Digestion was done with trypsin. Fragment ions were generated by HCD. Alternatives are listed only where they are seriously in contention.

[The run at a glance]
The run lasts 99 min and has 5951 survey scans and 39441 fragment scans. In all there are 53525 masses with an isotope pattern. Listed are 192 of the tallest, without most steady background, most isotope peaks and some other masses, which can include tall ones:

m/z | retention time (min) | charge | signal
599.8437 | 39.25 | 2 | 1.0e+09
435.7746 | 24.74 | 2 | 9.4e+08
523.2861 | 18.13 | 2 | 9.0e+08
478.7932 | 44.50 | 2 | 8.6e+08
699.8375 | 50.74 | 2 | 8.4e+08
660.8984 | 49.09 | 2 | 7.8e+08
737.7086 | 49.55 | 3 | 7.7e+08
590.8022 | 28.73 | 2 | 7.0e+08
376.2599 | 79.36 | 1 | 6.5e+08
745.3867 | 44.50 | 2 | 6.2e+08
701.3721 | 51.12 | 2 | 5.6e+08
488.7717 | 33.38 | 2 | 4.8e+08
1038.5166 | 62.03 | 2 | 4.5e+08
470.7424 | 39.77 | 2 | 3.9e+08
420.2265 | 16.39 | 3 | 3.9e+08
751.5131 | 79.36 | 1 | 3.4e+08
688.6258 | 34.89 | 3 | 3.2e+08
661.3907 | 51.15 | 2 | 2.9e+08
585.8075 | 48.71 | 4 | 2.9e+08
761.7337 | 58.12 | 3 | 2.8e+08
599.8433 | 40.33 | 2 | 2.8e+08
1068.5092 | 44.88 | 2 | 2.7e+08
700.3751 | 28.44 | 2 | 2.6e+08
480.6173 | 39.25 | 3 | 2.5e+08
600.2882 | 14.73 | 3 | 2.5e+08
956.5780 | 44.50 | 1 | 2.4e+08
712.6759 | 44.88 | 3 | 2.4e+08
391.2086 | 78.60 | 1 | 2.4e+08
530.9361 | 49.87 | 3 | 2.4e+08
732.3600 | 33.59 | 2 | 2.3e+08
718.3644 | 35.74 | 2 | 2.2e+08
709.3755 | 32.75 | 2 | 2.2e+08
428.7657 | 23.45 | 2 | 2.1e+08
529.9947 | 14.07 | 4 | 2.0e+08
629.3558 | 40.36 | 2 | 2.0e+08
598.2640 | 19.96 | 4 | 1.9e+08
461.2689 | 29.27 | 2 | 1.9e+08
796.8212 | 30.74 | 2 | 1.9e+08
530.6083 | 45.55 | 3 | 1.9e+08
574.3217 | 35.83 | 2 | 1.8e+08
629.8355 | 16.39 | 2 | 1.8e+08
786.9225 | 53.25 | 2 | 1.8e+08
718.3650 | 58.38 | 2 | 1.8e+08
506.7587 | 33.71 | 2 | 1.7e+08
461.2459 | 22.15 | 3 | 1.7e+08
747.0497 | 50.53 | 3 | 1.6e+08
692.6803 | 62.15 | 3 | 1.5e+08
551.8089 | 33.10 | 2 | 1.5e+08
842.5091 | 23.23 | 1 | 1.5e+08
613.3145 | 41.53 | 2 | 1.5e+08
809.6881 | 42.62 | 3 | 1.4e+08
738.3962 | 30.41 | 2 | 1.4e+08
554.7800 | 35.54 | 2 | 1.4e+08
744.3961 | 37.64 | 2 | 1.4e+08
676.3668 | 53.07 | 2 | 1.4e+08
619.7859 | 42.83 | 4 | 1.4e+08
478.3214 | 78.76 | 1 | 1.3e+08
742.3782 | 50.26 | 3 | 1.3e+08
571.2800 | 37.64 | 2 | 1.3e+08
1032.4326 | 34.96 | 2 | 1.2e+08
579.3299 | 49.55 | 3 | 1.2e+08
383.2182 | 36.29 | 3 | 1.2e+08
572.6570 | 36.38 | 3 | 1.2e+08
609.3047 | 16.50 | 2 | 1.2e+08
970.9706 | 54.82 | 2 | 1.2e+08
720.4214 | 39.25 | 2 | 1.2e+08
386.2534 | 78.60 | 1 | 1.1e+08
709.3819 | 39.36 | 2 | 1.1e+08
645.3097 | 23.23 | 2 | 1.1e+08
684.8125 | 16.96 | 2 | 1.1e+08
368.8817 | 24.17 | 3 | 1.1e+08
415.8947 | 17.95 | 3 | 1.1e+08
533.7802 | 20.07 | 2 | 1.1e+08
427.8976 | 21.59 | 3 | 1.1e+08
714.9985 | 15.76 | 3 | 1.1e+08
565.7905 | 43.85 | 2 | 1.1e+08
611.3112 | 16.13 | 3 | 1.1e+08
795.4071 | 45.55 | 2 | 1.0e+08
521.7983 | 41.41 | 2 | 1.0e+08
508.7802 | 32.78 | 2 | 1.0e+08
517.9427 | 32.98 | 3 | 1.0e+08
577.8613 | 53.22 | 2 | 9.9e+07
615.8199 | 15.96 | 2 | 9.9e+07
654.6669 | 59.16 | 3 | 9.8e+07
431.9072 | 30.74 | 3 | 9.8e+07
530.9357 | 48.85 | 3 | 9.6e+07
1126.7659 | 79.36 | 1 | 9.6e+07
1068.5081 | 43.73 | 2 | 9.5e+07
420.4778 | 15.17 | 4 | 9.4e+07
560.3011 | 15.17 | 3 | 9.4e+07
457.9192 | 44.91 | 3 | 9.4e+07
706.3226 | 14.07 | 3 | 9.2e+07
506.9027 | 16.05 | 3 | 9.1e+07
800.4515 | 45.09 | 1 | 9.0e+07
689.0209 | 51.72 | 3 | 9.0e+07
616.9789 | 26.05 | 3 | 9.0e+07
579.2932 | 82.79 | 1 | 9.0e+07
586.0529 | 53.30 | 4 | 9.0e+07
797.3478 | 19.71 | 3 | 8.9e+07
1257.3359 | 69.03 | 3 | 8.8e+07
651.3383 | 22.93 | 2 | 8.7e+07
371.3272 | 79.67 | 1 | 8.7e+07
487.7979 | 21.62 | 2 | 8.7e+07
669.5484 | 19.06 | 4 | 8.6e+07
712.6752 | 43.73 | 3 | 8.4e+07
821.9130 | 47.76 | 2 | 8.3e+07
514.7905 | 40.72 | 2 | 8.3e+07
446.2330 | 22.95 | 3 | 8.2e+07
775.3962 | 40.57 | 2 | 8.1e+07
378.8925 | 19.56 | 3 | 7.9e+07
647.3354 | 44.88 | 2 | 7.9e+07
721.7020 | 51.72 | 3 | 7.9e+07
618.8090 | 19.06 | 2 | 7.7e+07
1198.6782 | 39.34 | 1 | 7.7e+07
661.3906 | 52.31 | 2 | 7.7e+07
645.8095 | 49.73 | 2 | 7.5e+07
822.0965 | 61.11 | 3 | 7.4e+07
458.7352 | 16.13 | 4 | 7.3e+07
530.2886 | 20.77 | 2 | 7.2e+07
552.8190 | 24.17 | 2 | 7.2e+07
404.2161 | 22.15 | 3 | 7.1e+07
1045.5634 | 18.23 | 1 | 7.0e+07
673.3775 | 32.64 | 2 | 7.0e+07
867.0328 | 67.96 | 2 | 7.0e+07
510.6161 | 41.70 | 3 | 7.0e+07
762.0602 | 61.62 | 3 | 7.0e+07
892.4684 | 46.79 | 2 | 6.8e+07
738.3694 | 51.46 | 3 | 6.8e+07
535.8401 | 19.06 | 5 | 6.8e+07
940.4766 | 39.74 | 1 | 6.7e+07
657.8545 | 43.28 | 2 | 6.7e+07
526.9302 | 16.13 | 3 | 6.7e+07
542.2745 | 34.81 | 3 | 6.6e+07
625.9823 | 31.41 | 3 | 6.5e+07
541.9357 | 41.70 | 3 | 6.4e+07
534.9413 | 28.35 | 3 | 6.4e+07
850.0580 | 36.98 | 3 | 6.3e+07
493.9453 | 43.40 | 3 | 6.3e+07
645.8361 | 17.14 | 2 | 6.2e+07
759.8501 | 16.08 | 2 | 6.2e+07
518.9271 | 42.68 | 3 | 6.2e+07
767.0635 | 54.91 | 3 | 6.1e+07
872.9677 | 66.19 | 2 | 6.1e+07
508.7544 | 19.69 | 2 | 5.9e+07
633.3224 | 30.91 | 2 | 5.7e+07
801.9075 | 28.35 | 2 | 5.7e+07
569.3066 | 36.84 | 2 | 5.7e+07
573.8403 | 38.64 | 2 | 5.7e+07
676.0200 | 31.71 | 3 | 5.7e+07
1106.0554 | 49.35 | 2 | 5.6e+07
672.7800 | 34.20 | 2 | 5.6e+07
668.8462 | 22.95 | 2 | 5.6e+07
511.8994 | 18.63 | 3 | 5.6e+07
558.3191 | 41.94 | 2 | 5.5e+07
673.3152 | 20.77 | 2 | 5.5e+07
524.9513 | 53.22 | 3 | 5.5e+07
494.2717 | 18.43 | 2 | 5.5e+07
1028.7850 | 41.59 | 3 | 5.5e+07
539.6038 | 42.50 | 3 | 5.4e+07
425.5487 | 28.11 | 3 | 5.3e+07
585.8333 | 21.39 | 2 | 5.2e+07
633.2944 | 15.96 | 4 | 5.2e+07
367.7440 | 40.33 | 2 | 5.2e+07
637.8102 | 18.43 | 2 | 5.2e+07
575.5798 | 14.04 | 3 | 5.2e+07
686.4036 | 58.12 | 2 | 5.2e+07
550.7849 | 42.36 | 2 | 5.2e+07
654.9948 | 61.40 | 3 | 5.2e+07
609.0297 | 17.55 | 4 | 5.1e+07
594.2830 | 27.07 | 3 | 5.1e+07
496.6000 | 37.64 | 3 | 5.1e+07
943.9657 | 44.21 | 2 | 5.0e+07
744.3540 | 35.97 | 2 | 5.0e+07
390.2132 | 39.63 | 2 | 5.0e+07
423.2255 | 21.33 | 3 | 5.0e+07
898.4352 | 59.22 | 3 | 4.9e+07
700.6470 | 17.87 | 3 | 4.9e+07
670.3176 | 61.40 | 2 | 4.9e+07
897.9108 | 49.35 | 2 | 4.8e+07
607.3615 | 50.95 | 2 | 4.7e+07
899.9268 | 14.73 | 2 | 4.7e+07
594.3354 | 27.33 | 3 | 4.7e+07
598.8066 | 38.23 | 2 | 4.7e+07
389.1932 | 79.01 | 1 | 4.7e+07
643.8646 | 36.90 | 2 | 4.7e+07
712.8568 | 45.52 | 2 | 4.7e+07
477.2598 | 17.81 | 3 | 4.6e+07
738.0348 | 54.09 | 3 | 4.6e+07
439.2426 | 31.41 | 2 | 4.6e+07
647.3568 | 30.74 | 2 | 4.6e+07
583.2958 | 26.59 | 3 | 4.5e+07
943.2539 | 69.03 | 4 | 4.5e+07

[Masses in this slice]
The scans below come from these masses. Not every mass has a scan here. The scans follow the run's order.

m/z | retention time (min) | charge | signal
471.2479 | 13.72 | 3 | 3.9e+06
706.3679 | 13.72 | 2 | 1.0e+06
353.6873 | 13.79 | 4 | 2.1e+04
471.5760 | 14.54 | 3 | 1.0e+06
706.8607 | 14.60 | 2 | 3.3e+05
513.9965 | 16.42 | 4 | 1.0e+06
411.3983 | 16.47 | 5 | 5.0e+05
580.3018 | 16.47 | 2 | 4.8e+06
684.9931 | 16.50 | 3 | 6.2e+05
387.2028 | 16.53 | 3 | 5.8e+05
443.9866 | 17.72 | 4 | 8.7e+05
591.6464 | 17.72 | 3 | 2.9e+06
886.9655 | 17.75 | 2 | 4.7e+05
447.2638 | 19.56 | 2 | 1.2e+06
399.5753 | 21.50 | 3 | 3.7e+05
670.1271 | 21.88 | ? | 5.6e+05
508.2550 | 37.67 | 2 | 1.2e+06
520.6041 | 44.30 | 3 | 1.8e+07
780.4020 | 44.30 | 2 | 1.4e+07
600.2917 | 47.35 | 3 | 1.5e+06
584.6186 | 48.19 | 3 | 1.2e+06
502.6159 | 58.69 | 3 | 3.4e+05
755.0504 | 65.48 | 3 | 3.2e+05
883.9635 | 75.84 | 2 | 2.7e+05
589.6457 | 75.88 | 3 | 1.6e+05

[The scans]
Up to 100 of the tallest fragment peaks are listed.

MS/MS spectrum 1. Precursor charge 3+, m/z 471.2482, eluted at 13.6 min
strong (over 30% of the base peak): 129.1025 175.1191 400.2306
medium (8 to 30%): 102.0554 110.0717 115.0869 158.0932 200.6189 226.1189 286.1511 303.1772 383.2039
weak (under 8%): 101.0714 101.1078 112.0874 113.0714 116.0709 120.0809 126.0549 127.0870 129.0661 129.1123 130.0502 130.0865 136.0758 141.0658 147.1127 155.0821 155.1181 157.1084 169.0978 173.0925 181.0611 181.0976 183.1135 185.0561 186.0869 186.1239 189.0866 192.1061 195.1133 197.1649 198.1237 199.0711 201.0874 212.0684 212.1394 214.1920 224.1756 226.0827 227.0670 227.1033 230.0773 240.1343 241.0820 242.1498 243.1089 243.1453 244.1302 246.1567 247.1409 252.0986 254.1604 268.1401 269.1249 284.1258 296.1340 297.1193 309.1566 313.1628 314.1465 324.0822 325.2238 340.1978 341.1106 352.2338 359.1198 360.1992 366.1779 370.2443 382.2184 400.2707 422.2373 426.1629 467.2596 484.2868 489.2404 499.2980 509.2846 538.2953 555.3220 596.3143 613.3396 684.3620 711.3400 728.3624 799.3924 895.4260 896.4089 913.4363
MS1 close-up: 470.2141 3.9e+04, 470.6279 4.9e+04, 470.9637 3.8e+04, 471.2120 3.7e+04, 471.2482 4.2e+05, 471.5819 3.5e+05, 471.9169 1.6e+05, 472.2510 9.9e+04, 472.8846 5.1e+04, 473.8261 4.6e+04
Proposed peptides:
1. KIQNAEDNVPQR [0.99]
Labelled peaks:
imm(Q): 101.07
a1: 101.11
imm(E): 102.06
imm(R-NH3): 112.09
imm(R): 129.11
y1-H2O: 157.11
y1-NH3: 158.09
int AE-CO: 173.09
y1: 175.12
int NA: 186.09
y3-NH3(2+): 192.11
int PQ-CO: 198.12
y3(2+): 200.62
int AE: 201.09
a2: 214.19
b2-H2O: 224.18
int PQ: 226.12
int DN: 230.08
int IQ: 242.15
int QN: 243.11
y2-NH3: 286.15
y2: 303.18
int QNA: 314.15
int EDN-H2O: 341.11
b3-H2O: 352.23
int EDN: 359.12
b3: 370.24
y3-H2O: 382.22
y3-NH3: 383.20
y3: 400.23
b4-NH3: 467.26
b4: 484.29
y4: 499.30
b5-NH3: 538.30
b5: 555.32
y5-NH3: 596.31
y5: 613.34
b6: 684.36
y6-NH3: 711.34
y6: 728.36
b7: 799.39
b8-H2O: 895.43
b8-NH3: 896.41
b8: 913.44

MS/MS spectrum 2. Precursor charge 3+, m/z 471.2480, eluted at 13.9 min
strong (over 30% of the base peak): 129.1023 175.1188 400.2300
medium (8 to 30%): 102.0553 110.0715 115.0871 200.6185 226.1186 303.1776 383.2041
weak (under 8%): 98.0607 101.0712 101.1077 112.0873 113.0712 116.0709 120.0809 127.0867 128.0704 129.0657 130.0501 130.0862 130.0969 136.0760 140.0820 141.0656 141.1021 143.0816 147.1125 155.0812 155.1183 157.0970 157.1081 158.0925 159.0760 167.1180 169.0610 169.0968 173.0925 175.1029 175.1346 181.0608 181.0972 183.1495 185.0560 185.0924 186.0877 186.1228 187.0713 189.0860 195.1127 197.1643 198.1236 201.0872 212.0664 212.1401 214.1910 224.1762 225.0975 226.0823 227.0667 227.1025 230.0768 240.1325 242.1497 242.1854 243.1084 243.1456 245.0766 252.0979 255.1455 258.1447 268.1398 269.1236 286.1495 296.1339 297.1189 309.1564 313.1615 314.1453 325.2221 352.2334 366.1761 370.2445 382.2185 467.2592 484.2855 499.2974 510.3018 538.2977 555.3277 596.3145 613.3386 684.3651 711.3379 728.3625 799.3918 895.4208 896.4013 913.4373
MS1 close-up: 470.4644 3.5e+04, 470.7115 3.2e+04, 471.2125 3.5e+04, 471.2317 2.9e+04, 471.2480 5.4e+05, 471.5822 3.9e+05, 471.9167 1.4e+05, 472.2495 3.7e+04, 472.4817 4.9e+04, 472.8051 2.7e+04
Same precursor as scan 1 and at about the same time. The peaks in common include that scan's b8, y1, y2, y3, y3(2+), y4, y5 and y6.
Proposed peptides:
1. KIQNAEDNVPQR [0.99]
Labelled peaks:
imm(Q): 101.07
a1: 101.11
imm(E): 102.06
imm(R-NH3): 112.09
y1-H2O: 157.11
y1-NH3: 158.09
int AE-CO: 173.09
y1: 175.12
int NA: 186.09
int PQ-CO: 198.12
y3(2+): 200.62
int AE: 201.09
a2: 214.19
b2-H2O: 224.18
int PQ: 226.12
int ED-H2O: 227.07
int DN: 230.08
int IQ: 242.15
b2: 242.19
int QN: 243.11
int ED: 245.08
y2-NH3: 286.15
y2: 303.18
int QNA: 314.15
b3-H2O: 352.23
b3: 370.24
y3-H2O: 382.22
y3-NH3: 383.20
y3: 400.23
b4-NH3: 467.26
b4: 484.29
y4: 499.30
b5-NH3: 538.30
b5: 555.33
y5-NH3: 596.31
y5: 613.34
b6: 684.37
y6-NH3: 711.34
y6: 728.36
b7: 799.39
b8-H2O: 895.42
b8-NH3: 896.40
b8: 913.44

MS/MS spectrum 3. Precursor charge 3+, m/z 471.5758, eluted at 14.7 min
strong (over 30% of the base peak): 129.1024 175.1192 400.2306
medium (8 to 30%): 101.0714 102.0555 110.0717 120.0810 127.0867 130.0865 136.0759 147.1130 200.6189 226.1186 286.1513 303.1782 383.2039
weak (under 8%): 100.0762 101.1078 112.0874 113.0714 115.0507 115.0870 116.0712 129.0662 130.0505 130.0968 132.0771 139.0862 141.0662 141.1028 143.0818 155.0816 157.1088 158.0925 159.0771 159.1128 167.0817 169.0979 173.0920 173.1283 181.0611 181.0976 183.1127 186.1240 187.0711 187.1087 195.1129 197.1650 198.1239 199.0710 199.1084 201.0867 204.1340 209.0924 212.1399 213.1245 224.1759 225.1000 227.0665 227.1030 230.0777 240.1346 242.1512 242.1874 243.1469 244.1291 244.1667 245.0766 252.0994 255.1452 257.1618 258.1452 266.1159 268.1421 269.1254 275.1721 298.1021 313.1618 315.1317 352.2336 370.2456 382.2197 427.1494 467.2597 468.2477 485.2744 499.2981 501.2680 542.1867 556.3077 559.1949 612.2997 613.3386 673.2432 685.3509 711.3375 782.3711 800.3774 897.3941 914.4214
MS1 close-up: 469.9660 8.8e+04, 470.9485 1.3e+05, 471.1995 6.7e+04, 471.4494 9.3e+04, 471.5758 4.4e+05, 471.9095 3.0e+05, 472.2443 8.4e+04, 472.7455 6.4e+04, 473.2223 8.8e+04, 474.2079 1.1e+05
Against scan 1, the neutral mass is about 0.98 Da heavier. Recurring here: scan 1's b3, y1, y2, y3, y3(2+), y4 and y5. Shifted by that mass: scan 1's b4 to 485.27, b5 to 556.31, b6 to 685.35, b7 to 800.38, b8 to 914.42.
Proposed peptides:
1. KIQN[+0.9840]AEDNVPQR [0.98]
Labelled peaks:
imm(Q): 101.07
a1: 101.11
imm(E): 102.06
imm(R-NH3): 112.09
y1-H2O: 157.11
y1-NH3: 158.09
y1: 175.12
y3(2+): 200.62
b2-H2O: 224.18
b2: 242.19
y2-NH3: 286.15
y2: 303.18
int QN[+0.9840]A: 315.13
b3-H2O: 352.23
b3: 370.25
y3-H2O: 382.22
y3-NH3: 383.20
y3: 400.23
b4-H2O: 467.26
b4-NH3: 468.25
b4: 485.27
y4: 499.30
b5: 556.31
y5: 613.34
b6: 685.35
y6-NH3: 711.34
b7-H2O: 782.37
b7: 800.38
b8-NH3: 897.39
b8: 914.42

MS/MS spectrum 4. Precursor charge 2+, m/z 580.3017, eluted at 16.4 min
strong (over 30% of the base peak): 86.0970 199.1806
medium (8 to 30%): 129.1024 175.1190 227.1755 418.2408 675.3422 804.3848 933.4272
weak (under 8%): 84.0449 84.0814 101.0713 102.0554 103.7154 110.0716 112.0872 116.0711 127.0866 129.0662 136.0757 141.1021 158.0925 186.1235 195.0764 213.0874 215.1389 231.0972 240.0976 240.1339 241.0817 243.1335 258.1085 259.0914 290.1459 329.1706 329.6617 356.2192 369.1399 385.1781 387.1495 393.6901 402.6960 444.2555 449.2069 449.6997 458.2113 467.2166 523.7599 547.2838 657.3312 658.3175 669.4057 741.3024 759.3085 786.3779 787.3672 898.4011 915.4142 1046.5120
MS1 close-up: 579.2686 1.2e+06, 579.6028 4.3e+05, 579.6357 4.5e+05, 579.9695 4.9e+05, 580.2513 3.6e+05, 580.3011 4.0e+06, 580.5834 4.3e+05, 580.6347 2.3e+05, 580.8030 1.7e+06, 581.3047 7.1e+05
Proposed peptides:
1. LELEQERDK [0.95]
Labelled peaks:
imm(E-H2O): 84.04
imm(K-NH3): 84.08
imm(L/I): 86.10
imm(Q): 101.07
imm(E): 102.06
imm(R-NH3): 112.09
y1-H2O: 129.10
a2: 215.14
int EQ-H2O: 240.10
b2: 243.13
int EQ: 258.11
y5-H2O(2+): 329.17
y5-NH3(2+): 329.66
b3: 356.22
int EQE-H2O: 369.14
int EQE: 387.15
y6-H2O(2+): 393.69
y6(2+): 402.70
y3: 418.24
y8(2+): 523.76
y4: 547.28
y5-H2O: 657.33
y5-NH3: 658.32
y5: 675.34
y6-H2O: 786.38
y6: 804.38
y8: 1046.51

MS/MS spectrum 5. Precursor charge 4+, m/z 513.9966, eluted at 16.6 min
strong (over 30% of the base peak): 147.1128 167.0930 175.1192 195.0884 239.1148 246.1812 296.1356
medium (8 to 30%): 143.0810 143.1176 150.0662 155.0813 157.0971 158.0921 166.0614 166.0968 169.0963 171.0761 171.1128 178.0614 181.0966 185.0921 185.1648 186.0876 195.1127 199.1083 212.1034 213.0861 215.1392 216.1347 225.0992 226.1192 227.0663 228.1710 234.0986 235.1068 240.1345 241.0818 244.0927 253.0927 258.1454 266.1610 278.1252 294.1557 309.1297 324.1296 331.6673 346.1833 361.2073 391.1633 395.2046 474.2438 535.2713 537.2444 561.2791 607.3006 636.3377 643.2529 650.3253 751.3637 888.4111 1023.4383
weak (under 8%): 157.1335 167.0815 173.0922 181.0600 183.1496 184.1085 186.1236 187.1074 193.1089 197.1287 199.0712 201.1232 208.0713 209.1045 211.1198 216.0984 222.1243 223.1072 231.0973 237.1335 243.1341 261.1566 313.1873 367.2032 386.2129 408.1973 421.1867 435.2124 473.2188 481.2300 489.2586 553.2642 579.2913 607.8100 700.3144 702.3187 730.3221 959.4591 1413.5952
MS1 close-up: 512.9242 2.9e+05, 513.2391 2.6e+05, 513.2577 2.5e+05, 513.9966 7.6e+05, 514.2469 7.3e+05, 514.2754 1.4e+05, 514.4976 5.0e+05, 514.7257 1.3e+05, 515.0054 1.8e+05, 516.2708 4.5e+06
Proposed peptides:
1. VGHTPSKEEEAHDFQDVK [0.99]
Labelled peaks:
y1: 147.11
b2: 157.10
y2-H2O: 228.17
y2: 246.18
a3: 266.16
int GHT-H2O: 278.13
b3: 294.16
int GHT: 296.14
int PSK: 313.19
int AHD: 324.13
y3: 361.21
int DFQ: 391.16
b4: 395.20
b13(3+): 473.22
b5-H2O: 474.24
b6-H2O: 561.28
b6: 579.29
y5: 636.34
b13-H2O(2+): 700.31
y6: 751.36
y7: 888.41
y8: 959.46

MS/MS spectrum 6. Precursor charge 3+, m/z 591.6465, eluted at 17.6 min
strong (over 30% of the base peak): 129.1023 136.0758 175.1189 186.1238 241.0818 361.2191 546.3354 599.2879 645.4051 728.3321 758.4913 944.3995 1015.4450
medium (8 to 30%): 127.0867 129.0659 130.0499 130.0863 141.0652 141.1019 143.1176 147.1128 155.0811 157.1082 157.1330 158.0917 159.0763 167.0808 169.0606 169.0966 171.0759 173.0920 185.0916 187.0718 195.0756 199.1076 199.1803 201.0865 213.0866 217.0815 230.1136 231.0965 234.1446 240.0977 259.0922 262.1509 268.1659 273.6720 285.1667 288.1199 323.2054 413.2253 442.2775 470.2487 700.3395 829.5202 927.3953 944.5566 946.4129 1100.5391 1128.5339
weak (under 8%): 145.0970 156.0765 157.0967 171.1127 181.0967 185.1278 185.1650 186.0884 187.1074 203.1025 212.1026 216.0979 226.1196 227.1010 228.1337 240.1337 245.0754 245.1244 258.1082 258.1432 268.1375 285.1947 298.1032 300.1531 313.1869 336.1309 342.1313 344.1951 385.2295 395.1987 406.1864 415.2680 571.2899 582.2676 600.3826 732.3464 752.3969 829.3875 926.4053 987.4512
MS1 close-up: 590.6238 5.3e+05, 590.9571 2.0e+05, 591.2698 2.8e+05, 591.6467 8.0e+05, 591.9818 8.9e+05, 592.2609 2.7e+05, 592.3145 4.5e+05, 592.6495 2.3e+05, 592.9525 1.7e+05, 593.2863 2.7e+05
Proposed peptides:
1. RQQGEETDAIVK[+57.0215]VSR [0.90]
Labelled peaks:
y1-H2O: 157.11
int AI-CO: 157.13
y1-NH3: 158.09
int GE-CO: 159.08
int GE-H2O: 169.06
int VS-H2O: 169.10
y1: 175.12
int AI: 185.13
int QG: 186.09
int GE: 187.07
int VS: 187.11
int ET-CO: 203.10
int ET-H2O: 213.09
int TD: 217.08
int ET: 231.10
int EE-H2O: 241.08
y2-NH3: 245.12
int EE: 259.09
y2: 262.15
b2-NH3: 268.14
y4(2+): 273.67
b2: 285.17
int VK[+57.0215]: 285.19
int TDA: 288.12
b5(2+): 300.15
y5(2+): 323.21
y3-NH3: 344.20
y3: 361.22
a3: 385.23
b7-H2O(2+): 406.19
b3: 413.23
y7(2+): 415.27
b4: 470.25
y4: 546.34
b5-NH3: 582.27
b5: 599.29
y5: 645.41
a6: 700.34
b6: 728.33
y6: 758.49
b7: 829.39
y7: 829.52
b8-H2O: 926.41
b8: 944.40
y8: 944.56
a9: 987.45
b9: 1015.45
a10: 1100.54
b10: 1128.53

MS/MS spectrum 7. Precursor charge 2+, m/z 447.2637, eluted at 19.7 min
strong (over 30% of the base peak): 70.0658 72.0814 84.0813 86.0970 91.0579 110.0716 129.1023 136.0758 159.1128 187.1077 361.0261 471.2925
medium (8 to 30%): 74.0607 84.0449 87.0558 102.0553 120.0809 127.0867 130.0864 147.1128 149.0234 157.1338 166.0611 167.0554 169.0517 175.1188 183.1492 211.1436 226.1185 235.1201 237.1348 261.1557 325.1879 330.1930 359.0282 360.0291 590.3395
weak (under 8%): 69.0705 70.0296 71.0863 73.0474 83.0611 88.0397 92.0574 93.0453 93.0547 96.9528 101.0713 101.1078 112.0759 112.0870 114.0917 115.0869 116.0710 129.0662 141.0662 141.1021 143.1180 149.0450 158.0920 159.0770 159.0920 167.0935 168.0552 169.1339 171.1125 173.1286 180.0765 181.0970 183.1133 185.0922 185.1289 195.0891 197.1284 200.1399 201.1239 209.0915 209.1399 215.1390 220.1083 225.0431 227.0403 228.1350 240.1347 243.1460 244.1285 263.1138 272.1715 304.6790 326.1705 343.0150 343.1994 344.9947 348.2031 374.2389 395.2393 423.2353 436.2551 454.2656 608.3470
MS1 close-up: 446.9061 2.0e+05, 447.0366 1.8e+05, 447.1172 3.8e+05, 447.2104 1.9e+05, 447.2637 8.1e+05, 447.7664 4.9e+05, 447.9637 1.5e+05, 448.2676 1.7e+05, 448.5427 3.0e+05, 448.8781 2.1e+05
Proposed peptides:
1. SVVHPINK [0.85]
Labelled peaks:
imm(P): 70.07
imm(V): 72.08
imm(K-NH3): 84.08
imm(L/I): 86.10
imm(N): 87.06
imm(K): 101.11
imm(H): 110.07
y1-H2O: 129.10
y1-NH3: 130.09
y1: 147.11
a2: 159.11
int PI-CO: 183.15
b2: 187.11
int IN-CO: 200.14
int VH-CO: 209.14
int PI: 211.14
int IN: 228.14
int HP: 235.12
int VH: 237.13
y2-H2O: 243.15
y2-NH3: 244.13
y2: 261.16
y5(2+): 304.68
int PIN: 325.19
int HPI: 348.20
y3: 374.24
a4: 395.24
b4: 423.24
y4-NH3: 454.27
y4: 471.29
y5: 608.35

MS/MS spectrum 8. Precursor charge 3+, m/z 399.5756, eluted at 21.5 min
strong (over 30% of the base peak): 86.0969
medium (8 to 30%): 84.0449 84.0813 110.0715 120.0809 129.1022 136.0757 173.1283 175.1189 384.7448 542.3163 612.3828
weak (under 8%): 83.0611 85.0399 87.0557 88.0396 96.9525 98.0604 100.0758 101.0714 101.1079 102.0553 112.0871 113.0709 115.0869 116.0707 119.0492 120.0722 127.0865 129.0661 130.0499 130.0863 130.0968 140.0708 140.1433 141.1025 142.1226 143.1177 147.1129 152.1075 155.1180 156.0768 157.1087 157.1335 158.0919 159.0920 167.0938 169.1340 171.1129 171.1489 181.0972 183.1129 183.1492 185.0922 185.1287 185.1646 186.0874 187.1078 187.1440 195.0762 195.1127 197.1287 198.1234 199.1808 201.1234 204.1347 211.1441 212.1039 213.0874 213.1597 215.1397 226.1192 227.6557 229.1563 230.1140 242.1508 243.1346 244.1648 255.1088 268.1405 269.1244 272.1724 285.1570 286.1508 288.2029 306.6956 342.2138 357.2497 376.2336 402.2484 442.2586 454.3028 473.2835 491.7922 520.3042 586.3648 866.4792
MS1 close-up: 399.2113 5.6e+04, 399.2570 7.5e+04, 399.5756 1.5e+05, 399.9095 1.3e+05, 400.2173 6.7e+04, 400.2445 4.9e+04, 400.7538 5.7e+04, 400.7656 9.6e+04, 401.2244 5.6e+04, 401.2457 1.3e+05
Proposed peptides:
1. ITVDRPVIQR [0.99]
Labelled peaks:
imm(Q-NH3): 84.04
imm(L/I): 86.10
imm(D): 88.04
imm(Q): 101.07
imm(R-NH3): 112.09
y1-H2O: 157.11
y1-NH3: 158.09
y1: 175.12
a2: 187.14
b2-H2O: 197.13
b2: 215.14
y2-NH3: 286.15
y5(2+): 306.70
y6-NH3(2+): 376.23
y6(2+): 384.74
y7(2+): 442.26
y8(2+): 491.79
y9(2+): 542.32
y5: 612.38
y7-NH3: 866.48

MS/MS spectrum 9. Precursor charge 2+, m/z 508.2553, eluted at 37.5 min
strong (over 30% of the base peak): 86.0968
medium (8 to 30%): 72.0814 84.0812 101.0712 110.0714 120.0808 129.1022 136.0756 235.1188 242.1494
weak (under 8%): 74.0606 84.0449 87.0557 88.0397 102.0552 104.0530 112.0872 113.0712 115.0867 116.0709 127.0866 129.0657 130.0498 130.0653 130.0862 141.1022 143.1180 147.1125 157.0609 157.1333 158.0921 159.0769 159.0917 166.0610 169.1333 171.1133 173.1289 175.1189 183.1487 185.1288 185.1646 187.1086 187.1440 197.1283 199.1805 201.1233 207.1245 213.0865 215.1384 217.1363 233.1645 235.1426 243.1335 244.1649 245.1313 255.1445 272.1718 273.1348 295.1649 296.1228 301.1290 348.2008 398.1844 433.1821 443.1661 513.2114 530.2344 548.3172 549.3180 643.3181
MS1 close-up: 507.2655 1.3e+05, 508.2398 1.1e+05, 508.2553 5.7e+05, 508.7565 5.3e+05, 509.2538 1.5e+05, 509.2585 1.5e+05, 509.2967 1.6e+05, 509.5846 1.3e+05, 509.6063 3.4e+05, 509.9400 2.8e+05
Proposed peptides:
1. GALMLPHYN [0.80]
Labelled peaks:
imm(L/I): 86.10
imm(N): 87.06
a2: 101.07
imm(M): 104.05
imm(H): 110.07
b2: 129.07
imm(Y): 136.08
int AL-CO: 157.13
int AL: 185.13
int PH-CO: 207.12
int LM-CO: 217.14
int PH: 235.12
b3: 242.15
int LM: 245.13
int HY-CO: 273.13
y2: 296.12
int HY: 301.13
int LPH: 348.20
int PHY: 398.18
y3: 433.18
y4-NH3: 513.21
y4: 530.23
y5: 643.32

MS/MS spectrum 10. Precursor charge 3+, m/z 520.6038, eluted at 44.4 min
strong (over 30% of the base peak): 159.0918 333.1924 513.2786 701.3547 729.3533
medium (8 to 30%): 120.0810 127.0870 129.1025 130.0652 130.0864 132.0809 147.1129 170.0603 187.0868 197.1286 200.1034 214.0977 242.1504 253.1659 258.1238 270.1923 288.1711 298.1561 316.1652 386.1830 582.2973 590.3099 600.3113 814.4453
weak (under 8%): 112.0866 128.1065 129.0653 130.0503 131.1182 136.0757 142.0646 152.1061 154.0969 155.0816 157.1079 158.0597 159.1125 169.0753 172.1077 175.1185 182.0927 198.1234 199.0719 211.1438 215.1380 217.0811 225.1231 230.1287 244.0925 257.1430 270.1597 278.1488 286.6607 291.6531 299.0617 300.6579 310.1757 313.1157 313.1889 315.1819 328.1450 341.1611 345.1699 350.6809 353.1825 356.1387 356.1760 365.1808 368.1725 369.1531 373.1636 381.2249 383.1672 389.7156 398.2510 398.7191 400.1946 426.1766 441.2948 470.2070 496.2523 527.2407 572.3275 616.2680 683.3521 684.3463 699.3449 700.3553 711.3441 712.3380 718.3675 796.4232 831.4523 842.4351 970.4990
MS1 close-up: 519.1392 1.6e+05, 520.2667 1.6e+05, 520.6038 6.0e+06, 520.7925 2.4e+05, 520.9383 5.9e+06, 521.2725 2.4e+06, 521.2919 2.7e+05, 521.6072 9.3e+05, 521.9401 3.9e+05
Proposed peptides:
1. LRQDSELQAWWK [0.99]
Labelled peaks:
imm(R-NH3): 112.09
b2-NH3(2+): 127.09
y1-H2O: 129.10
y1-NH3: 130.09
y1: 147.11
imm(W): 159.09
int QA-CO: 172.11
int SE-H2O: 199.07
int QA: 200.10
int SE: 217.08
int AW-CO: 230.13
int LQ: 242.15
int QD: 244.09
b2-NH3: 253.17
b4(2+): 257.14
int AW: 258.12
b2: 270.19
b5-H2O(2+): 291.65
b5(2+): 300.66
int LQA: 313.19
y2-H2O: 315.18
y2-NH3: 316.17
y2: 333.19
int WW-CO: 345.17
b6-H2O(2+): 356.18
b6(2+): 365.18
int WW: 373.16
b3-NH3: 381.22
int QAW: 386.18
b3: 398.25
int RQD: 400.19
b4-NH3: 496.25
b4: 513.28
b5-H2O: 582.30
y4: 590.31
b5: 600.31
a6: 701.35
b6-H2O: 711.34
y5: 718.37
b6: 729.35
a7: 814.45
y6: 831.45
b7: 842.44
b8: 970.50

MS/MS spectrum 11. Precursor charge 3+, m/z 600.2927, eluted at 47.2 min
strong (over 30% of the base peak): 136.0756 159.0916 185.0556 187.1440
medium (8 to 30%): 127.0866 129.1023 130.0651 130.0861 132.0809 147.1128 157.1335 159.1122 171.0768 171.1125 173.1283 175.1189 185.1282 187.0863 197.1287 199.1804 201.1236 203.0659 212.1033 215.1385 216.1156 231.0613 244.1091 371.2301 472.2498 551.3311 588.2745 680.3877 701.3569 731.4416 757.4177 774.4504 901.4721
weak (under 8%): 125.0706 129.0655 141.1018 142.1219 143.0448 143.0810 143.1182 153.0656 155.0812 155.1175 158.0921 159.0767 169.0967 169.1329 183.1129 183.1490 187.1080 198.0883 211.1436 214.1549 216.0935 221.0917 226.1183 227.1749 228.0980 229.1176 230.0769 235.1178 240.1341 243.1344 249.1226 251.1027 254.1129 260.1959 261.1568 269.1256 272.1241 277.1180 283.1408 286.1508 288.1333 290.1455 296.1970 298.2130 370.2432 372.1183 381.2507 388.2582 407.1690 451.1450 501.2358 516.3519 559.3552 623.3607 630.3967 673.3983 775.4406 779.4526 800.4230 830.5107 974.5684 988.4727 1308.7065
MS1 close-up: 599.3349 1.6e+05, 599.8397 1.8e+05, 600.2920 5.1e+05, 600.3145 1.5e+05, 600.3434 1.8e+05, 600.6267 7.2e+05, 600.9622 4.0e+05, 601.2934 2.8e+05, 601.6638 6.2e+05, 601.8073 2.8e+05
Proposed peptides:
1. DDYGWTSTVTNK[+43.0058]QLK [0.70]
Labelled peaks:
y1-H2O: 129.10
y1-NH3: 130.09
imm(Y): 136.08
y1: 147.11
imm(W): 159.09
a2: 203.07
b2: 231.06
y2: 260.20
y3-H2O: 370.24
y3-NH3: 371.23
y3: 388.26
int YGW: 407.17
b4: 451.15
y4: 559.36
y5: 673.40
y6-NH3: 757.42
y6: 774.45
y8: 974.57

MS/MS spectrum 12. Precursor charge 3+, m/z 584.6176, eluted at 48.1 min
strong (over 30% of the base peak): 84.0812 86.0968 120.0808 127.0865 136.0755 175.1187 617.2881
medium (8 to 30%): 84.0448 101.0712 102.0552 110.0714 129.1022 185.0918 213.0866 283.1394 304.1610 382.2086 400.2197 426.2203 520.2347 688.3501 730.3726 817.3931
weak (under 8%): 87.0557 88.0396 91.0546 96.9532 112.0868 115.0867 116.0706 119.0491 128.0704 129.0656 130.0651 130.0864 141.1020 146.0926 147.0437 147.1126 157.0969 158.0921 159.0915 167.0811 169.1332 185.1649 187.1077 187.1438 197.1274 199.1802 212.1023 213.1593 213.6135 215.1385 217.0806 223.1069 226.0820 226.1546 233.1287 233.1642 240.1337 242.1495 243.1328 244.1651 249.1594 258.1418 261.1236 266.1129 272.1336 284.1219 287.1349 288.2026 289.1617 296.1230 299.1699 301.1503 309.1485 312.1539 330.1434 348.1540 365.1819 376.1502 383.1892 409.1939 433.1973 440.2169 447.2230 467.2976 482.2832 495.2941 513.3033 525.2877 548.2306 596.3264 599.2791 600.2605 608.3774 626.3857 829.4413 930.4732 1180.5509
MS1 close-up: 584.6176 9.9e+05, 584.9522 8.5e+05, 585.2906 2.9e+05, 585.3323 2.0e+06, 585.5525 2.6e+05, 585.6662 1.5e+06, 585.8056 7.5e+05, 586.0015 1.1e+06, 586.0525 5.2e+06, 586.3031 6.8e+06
Proposed peptides:
1. YPDVPSYLEYVHNR [0.99]
Labelled peaks:
imm(E-H2O): 84.04
imm(L/I): 86.10
imm(N): 87.06
imm(D): 88.04
imm(E): 102.06
imm(H): 110.07
imm(R-NH3): 112.09
imm(Y): 136.08
y1-NH3: 158.09
y1: 175.12
y3(2+): 213.61
a2: 233.13
b2: 261.12
y2-NH3: 272.13
y2: 289.16
int PDV: 312.15
a3: 348.15
b3: 376.15
y3: 426.22
int VPSY: 447.22
y4: 525.29
y5: 688.35
y6: 817.39
y7: 930.47

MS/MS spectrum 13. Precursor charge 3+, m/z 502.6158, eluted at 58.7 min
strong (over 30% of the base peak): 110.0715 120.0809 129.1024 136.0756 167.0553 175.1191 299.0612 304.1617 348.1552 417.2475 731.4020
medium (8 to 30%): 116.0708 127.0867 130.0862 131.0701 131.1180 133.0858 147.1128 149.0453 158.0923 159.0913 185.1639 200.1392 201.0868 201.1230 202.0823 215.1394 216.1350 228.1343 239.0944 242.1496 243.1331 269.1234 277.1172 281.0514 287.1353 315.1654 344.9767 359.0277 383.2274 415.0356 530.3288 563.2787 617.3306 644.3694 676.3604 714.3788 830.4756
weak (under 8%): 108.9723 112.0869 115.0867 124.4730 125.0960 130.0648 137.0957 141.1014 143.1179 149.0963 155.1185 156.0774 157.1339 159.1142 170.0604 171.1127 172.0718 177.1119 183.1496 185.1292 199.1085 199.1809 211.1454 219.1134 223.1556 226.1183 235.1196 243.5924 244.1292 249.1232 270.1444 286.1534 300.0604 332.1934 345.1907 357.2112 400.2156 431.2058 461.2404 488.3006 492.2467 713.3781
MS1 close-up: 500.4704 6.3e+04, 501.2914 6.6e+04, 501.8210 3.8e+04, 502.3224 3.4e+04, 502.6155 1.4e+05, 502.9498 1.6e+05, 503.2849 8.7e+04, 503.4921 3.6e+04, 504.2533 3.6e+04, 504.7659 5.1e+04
Proposed peptides:
1. SKFEALVSNLIER [0.99]
Labelled peaks:
imm(R-NH3): 112.09
imm(F): 120.08
y1-NH3: 158.09
y1: 175.12
b2-NH3: 199.11
b2: 216.14
y2-H2O: 286.15
y2-NH3: 287.14
y2: 304.16
int SNL: 315.17
b3-H2O: 345.19
int FEA: 348.16
y3-NH3: 400.22
y3: 417.25
int FEAL: 461.24
b4: 492.25
y4: 530.33
b5: 563.28
y5: 644.37
b6: 676.36
y6-NH3: 714.38
y6: 731.40
y7: 830.48

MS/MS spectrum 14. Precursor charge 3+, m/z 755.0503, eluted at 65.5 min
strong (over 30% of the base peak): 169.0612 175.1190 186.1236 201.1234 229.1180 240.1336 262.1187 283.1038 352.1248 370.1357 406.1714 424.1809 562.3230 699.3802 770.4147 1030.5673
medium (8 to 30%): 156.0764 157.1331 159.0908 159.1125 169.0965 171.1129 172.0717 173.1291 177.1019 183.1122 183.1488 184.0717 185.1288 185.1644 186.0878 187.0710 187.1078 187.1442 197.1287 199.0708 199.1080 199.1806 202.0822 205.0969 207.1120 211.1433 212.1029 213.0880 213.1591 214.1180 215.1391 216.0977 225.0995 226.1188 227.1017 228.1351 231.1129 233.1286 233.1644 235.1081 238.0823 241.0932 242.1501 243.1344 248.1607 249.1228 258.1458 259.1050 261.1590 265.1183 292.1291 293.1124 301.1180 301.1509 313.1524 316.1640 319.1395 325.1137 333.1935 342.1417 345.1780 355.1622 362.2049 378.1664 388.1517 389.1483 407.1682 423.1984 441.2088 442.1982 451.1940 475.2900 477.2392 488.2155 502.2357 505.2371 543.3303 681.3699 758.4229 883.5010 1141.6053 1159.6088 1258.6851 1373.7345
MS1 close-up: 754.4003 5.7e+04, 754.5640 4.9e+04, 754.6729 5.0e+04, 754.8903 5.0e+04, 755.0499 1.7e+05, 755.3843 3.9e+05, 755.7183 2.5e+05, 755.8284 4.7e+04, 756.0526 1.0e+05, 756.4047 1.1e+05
Proposed peptides:
1. EGNSVLSGFNVEFLAHSLNTK [0.99]
Labelled peaks:
b2-H2O: 169.06
b2: 187.07
int LSG-H2O: 240.13
int GNS-H2O: 241.09
y2: 248.16
int LSG: 258.15
int GNS: 259.11
b3-H2O: 283.10
int SGF: 292.13
b3: 301.12
int NSV: 301.15
int GFN: 319.14
y3-NH3: 345.18
y3: 362.20
b4-H2O: 370.14
b4: 388.15
int SGFN: 406.17
y4: 475.29
y5: 562.32
y6-H2O: 681.37
y6: 699.38
y7: 770.41
y8: 883.50
y9: 1030.57
y10-H2O: 1141.61
y10: 1159.61
y11: 1258.69

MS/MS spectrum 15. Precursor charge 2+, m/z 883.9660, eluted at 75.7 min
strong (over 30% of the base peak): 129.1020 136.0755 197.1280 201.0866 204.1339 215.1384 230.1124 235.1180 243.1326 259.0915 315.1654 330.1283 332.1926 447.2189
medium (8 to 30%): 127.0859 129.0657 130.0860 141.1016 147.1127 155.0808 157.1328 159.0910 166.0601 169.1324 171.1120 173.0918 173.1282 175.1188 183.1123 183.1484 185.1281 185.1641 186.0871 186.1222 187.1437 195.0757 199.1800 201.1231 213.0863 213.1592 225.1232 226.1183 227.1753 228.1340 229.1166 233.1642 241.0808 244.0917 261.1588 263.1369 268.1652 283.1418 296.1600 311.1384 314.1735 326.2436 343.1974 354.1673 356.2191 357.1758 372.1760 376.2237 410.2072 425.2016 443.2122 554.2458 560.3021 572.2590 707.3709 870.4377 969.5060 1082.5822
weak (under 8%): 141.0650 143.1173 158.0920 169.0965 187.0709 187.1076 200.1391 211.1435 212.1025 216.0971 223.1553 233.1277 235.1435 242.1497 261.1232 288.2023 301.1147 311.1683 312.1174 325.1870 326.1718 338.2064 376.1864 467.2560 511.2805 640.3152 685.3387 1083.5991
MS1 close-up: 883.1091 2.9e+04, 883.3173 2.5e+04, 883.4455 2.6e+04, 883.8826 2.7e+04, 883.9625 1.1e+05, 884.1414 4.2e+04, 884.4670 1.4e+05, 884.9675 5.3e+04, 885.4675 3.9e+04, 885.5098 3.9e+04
Proposed peptides:
1. ELAEELLVYFIDQGK [0.99]
Labelled peaks:
y1-H2O: 129.10
y1-NH3: 130.09
imm(Y): 136.08
y1: 147.11
y2-H2O: 186.12
y2-NH3: 187.11
y2: 204.13
a2: 215.14
b2-H2O: 225.12
b2: 243.13
b3-H2O: 296.16
int DQG: 301.11
int AEE-H2O: 312.12
b3: 314.17
y3-NH3: 315.17
int LLV: 326.24
int AEE: 330.13
y3: 332.19
int ELL-H2O: 338.21
int EEL-H2O: 354.17
int ELL: 356.22
int IDQ: 357.18
int EEL: 372.18
int FID: 376.19
int LVY: 376.22
int VYF: 410.21
b4-H2O: 425.20
b4: 443.21
y4: 447.22
b5-H2O: 554.25
y5: 560.30
b5: 572.26
b6: 685.34
y6: 707.37
y7: 870.44
y8: 969.51
y9: 1082.58

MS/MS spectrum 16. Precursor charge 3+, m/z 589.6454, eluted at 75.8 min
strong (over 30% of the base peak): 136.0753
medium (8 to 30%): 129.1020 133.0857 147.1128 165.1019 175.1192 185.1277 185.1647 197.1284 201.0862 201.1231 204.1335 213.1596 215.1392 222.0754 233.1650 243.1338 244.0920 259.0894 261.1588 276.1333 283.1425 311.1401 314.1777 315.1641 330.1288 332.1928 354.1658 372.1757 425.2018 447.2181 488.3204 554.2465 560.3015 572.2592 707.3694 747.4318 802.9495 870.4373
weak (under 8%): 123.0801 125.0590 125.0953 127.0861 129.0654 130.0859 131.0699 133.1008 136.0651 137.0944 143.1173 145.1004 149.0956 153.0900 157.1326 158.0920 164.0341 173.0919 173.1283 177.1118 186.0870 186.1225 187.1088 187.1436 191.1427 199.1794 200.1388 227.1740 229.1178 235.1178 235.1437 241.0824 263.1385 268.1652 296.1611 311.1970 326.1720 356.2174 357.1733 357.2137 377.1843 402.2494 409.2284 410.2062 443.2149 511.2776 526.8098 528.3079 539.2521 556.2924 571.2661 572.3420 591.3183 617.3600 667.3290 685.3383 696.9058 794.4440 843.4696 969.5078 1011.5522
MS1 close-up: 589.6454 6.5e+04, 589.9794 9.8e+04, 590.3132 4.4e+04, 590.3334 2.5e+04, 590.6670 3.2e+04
Same neutral mass as scan 15, at another charge and at about the same time. The peaks in common include that scan's y1, y2, y3, y4, y5, y6, y7 and y8.
Proposed peptides:
1. ELAEELLVYFIDQGK [0.99]
Labelled peaks:
y1-H2O: 129.10
y1-NH3: 130.09
imm(Y): 136.08
y1: 147.11
y2-H2O: 186.12
y2-NH3: 187.11
y2: 204.13
a2: 215.14
b2: 243.13
b3-H2O: 296.16
y3-NH3: 315.16
int AEE: 330.13
y3: 332.19
int EEL-H2O: 354.17
int ELL: 356.22
int EEL: 372.18
int VYF: 410.21
b4-H2O: 425.20
b4: 443.21
y4: 447.22
int YFID: 539.25
b5-H2O: 554.25
y5: 560.30
b5: 572.26
b6-H2O: 667.33
b6: 685.34
y6: 707.37
y7: 870.44
y8: 969.51

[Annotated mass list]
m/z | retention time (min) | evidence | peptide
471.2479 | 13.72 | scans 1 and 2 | KIQNAEDNVPQR
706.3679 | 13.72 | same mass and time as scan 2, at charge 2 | KIQNAEDNVPQR
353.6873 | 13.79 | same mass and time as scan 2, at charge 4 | KIQNAEDNVPQR
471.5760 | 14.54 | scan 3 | KIQN[+0.9840]AEDNVPQR
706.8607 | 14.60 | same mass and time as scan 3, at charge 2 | KIQN[+0.9840]AEDNVPQR
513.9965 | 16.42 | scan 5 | VGHTPSKEEEAHDFQDVK
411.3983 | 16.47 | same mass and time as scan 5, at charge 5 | VGHTPSKEEEAHDFQDVK
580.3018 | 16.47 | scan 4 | LELEQERDK
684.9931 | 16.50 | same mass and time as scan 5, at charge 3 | VGHTPSKEEEAHDFQDVK
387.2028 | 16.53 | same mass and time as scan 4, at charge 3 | LELEQERDK
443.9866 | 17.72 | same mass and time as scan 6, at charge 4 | RQQGEETDAIVK[+57.0215]VSR
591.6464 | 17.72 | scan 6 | RQQGEETDAIVK[+57.0215]VSR
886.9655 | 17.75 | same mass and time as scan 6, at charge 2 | RQQGEETDAIVK[+57.0215]VSR
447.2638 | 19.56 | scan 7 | SVVHPINK
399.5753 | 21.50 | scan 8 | ITVDRPVIQR
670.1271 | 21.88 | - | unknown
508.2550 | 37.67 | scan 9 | GALMLPHYN (uncertain)
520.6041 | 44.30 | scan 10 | LRQDSELQAWWK
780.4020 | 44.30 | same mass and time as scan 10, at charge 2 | LRQDSELQAWWK
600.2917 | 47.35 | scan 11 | DDYGWTSTVTNK[+43.0058]QLK (uncertain)
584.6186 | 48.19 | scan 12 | YPDVPSYLEYVHNR
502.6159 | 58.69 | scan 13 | SKFEALVSNLIER
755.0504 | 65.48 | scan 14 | EGNSVLSGFNVEFLAHSLNTK
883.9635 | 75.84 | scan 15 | ELAEELLVYFIDQGK
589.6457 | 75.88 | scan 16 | ELAEELLVYFIDQGK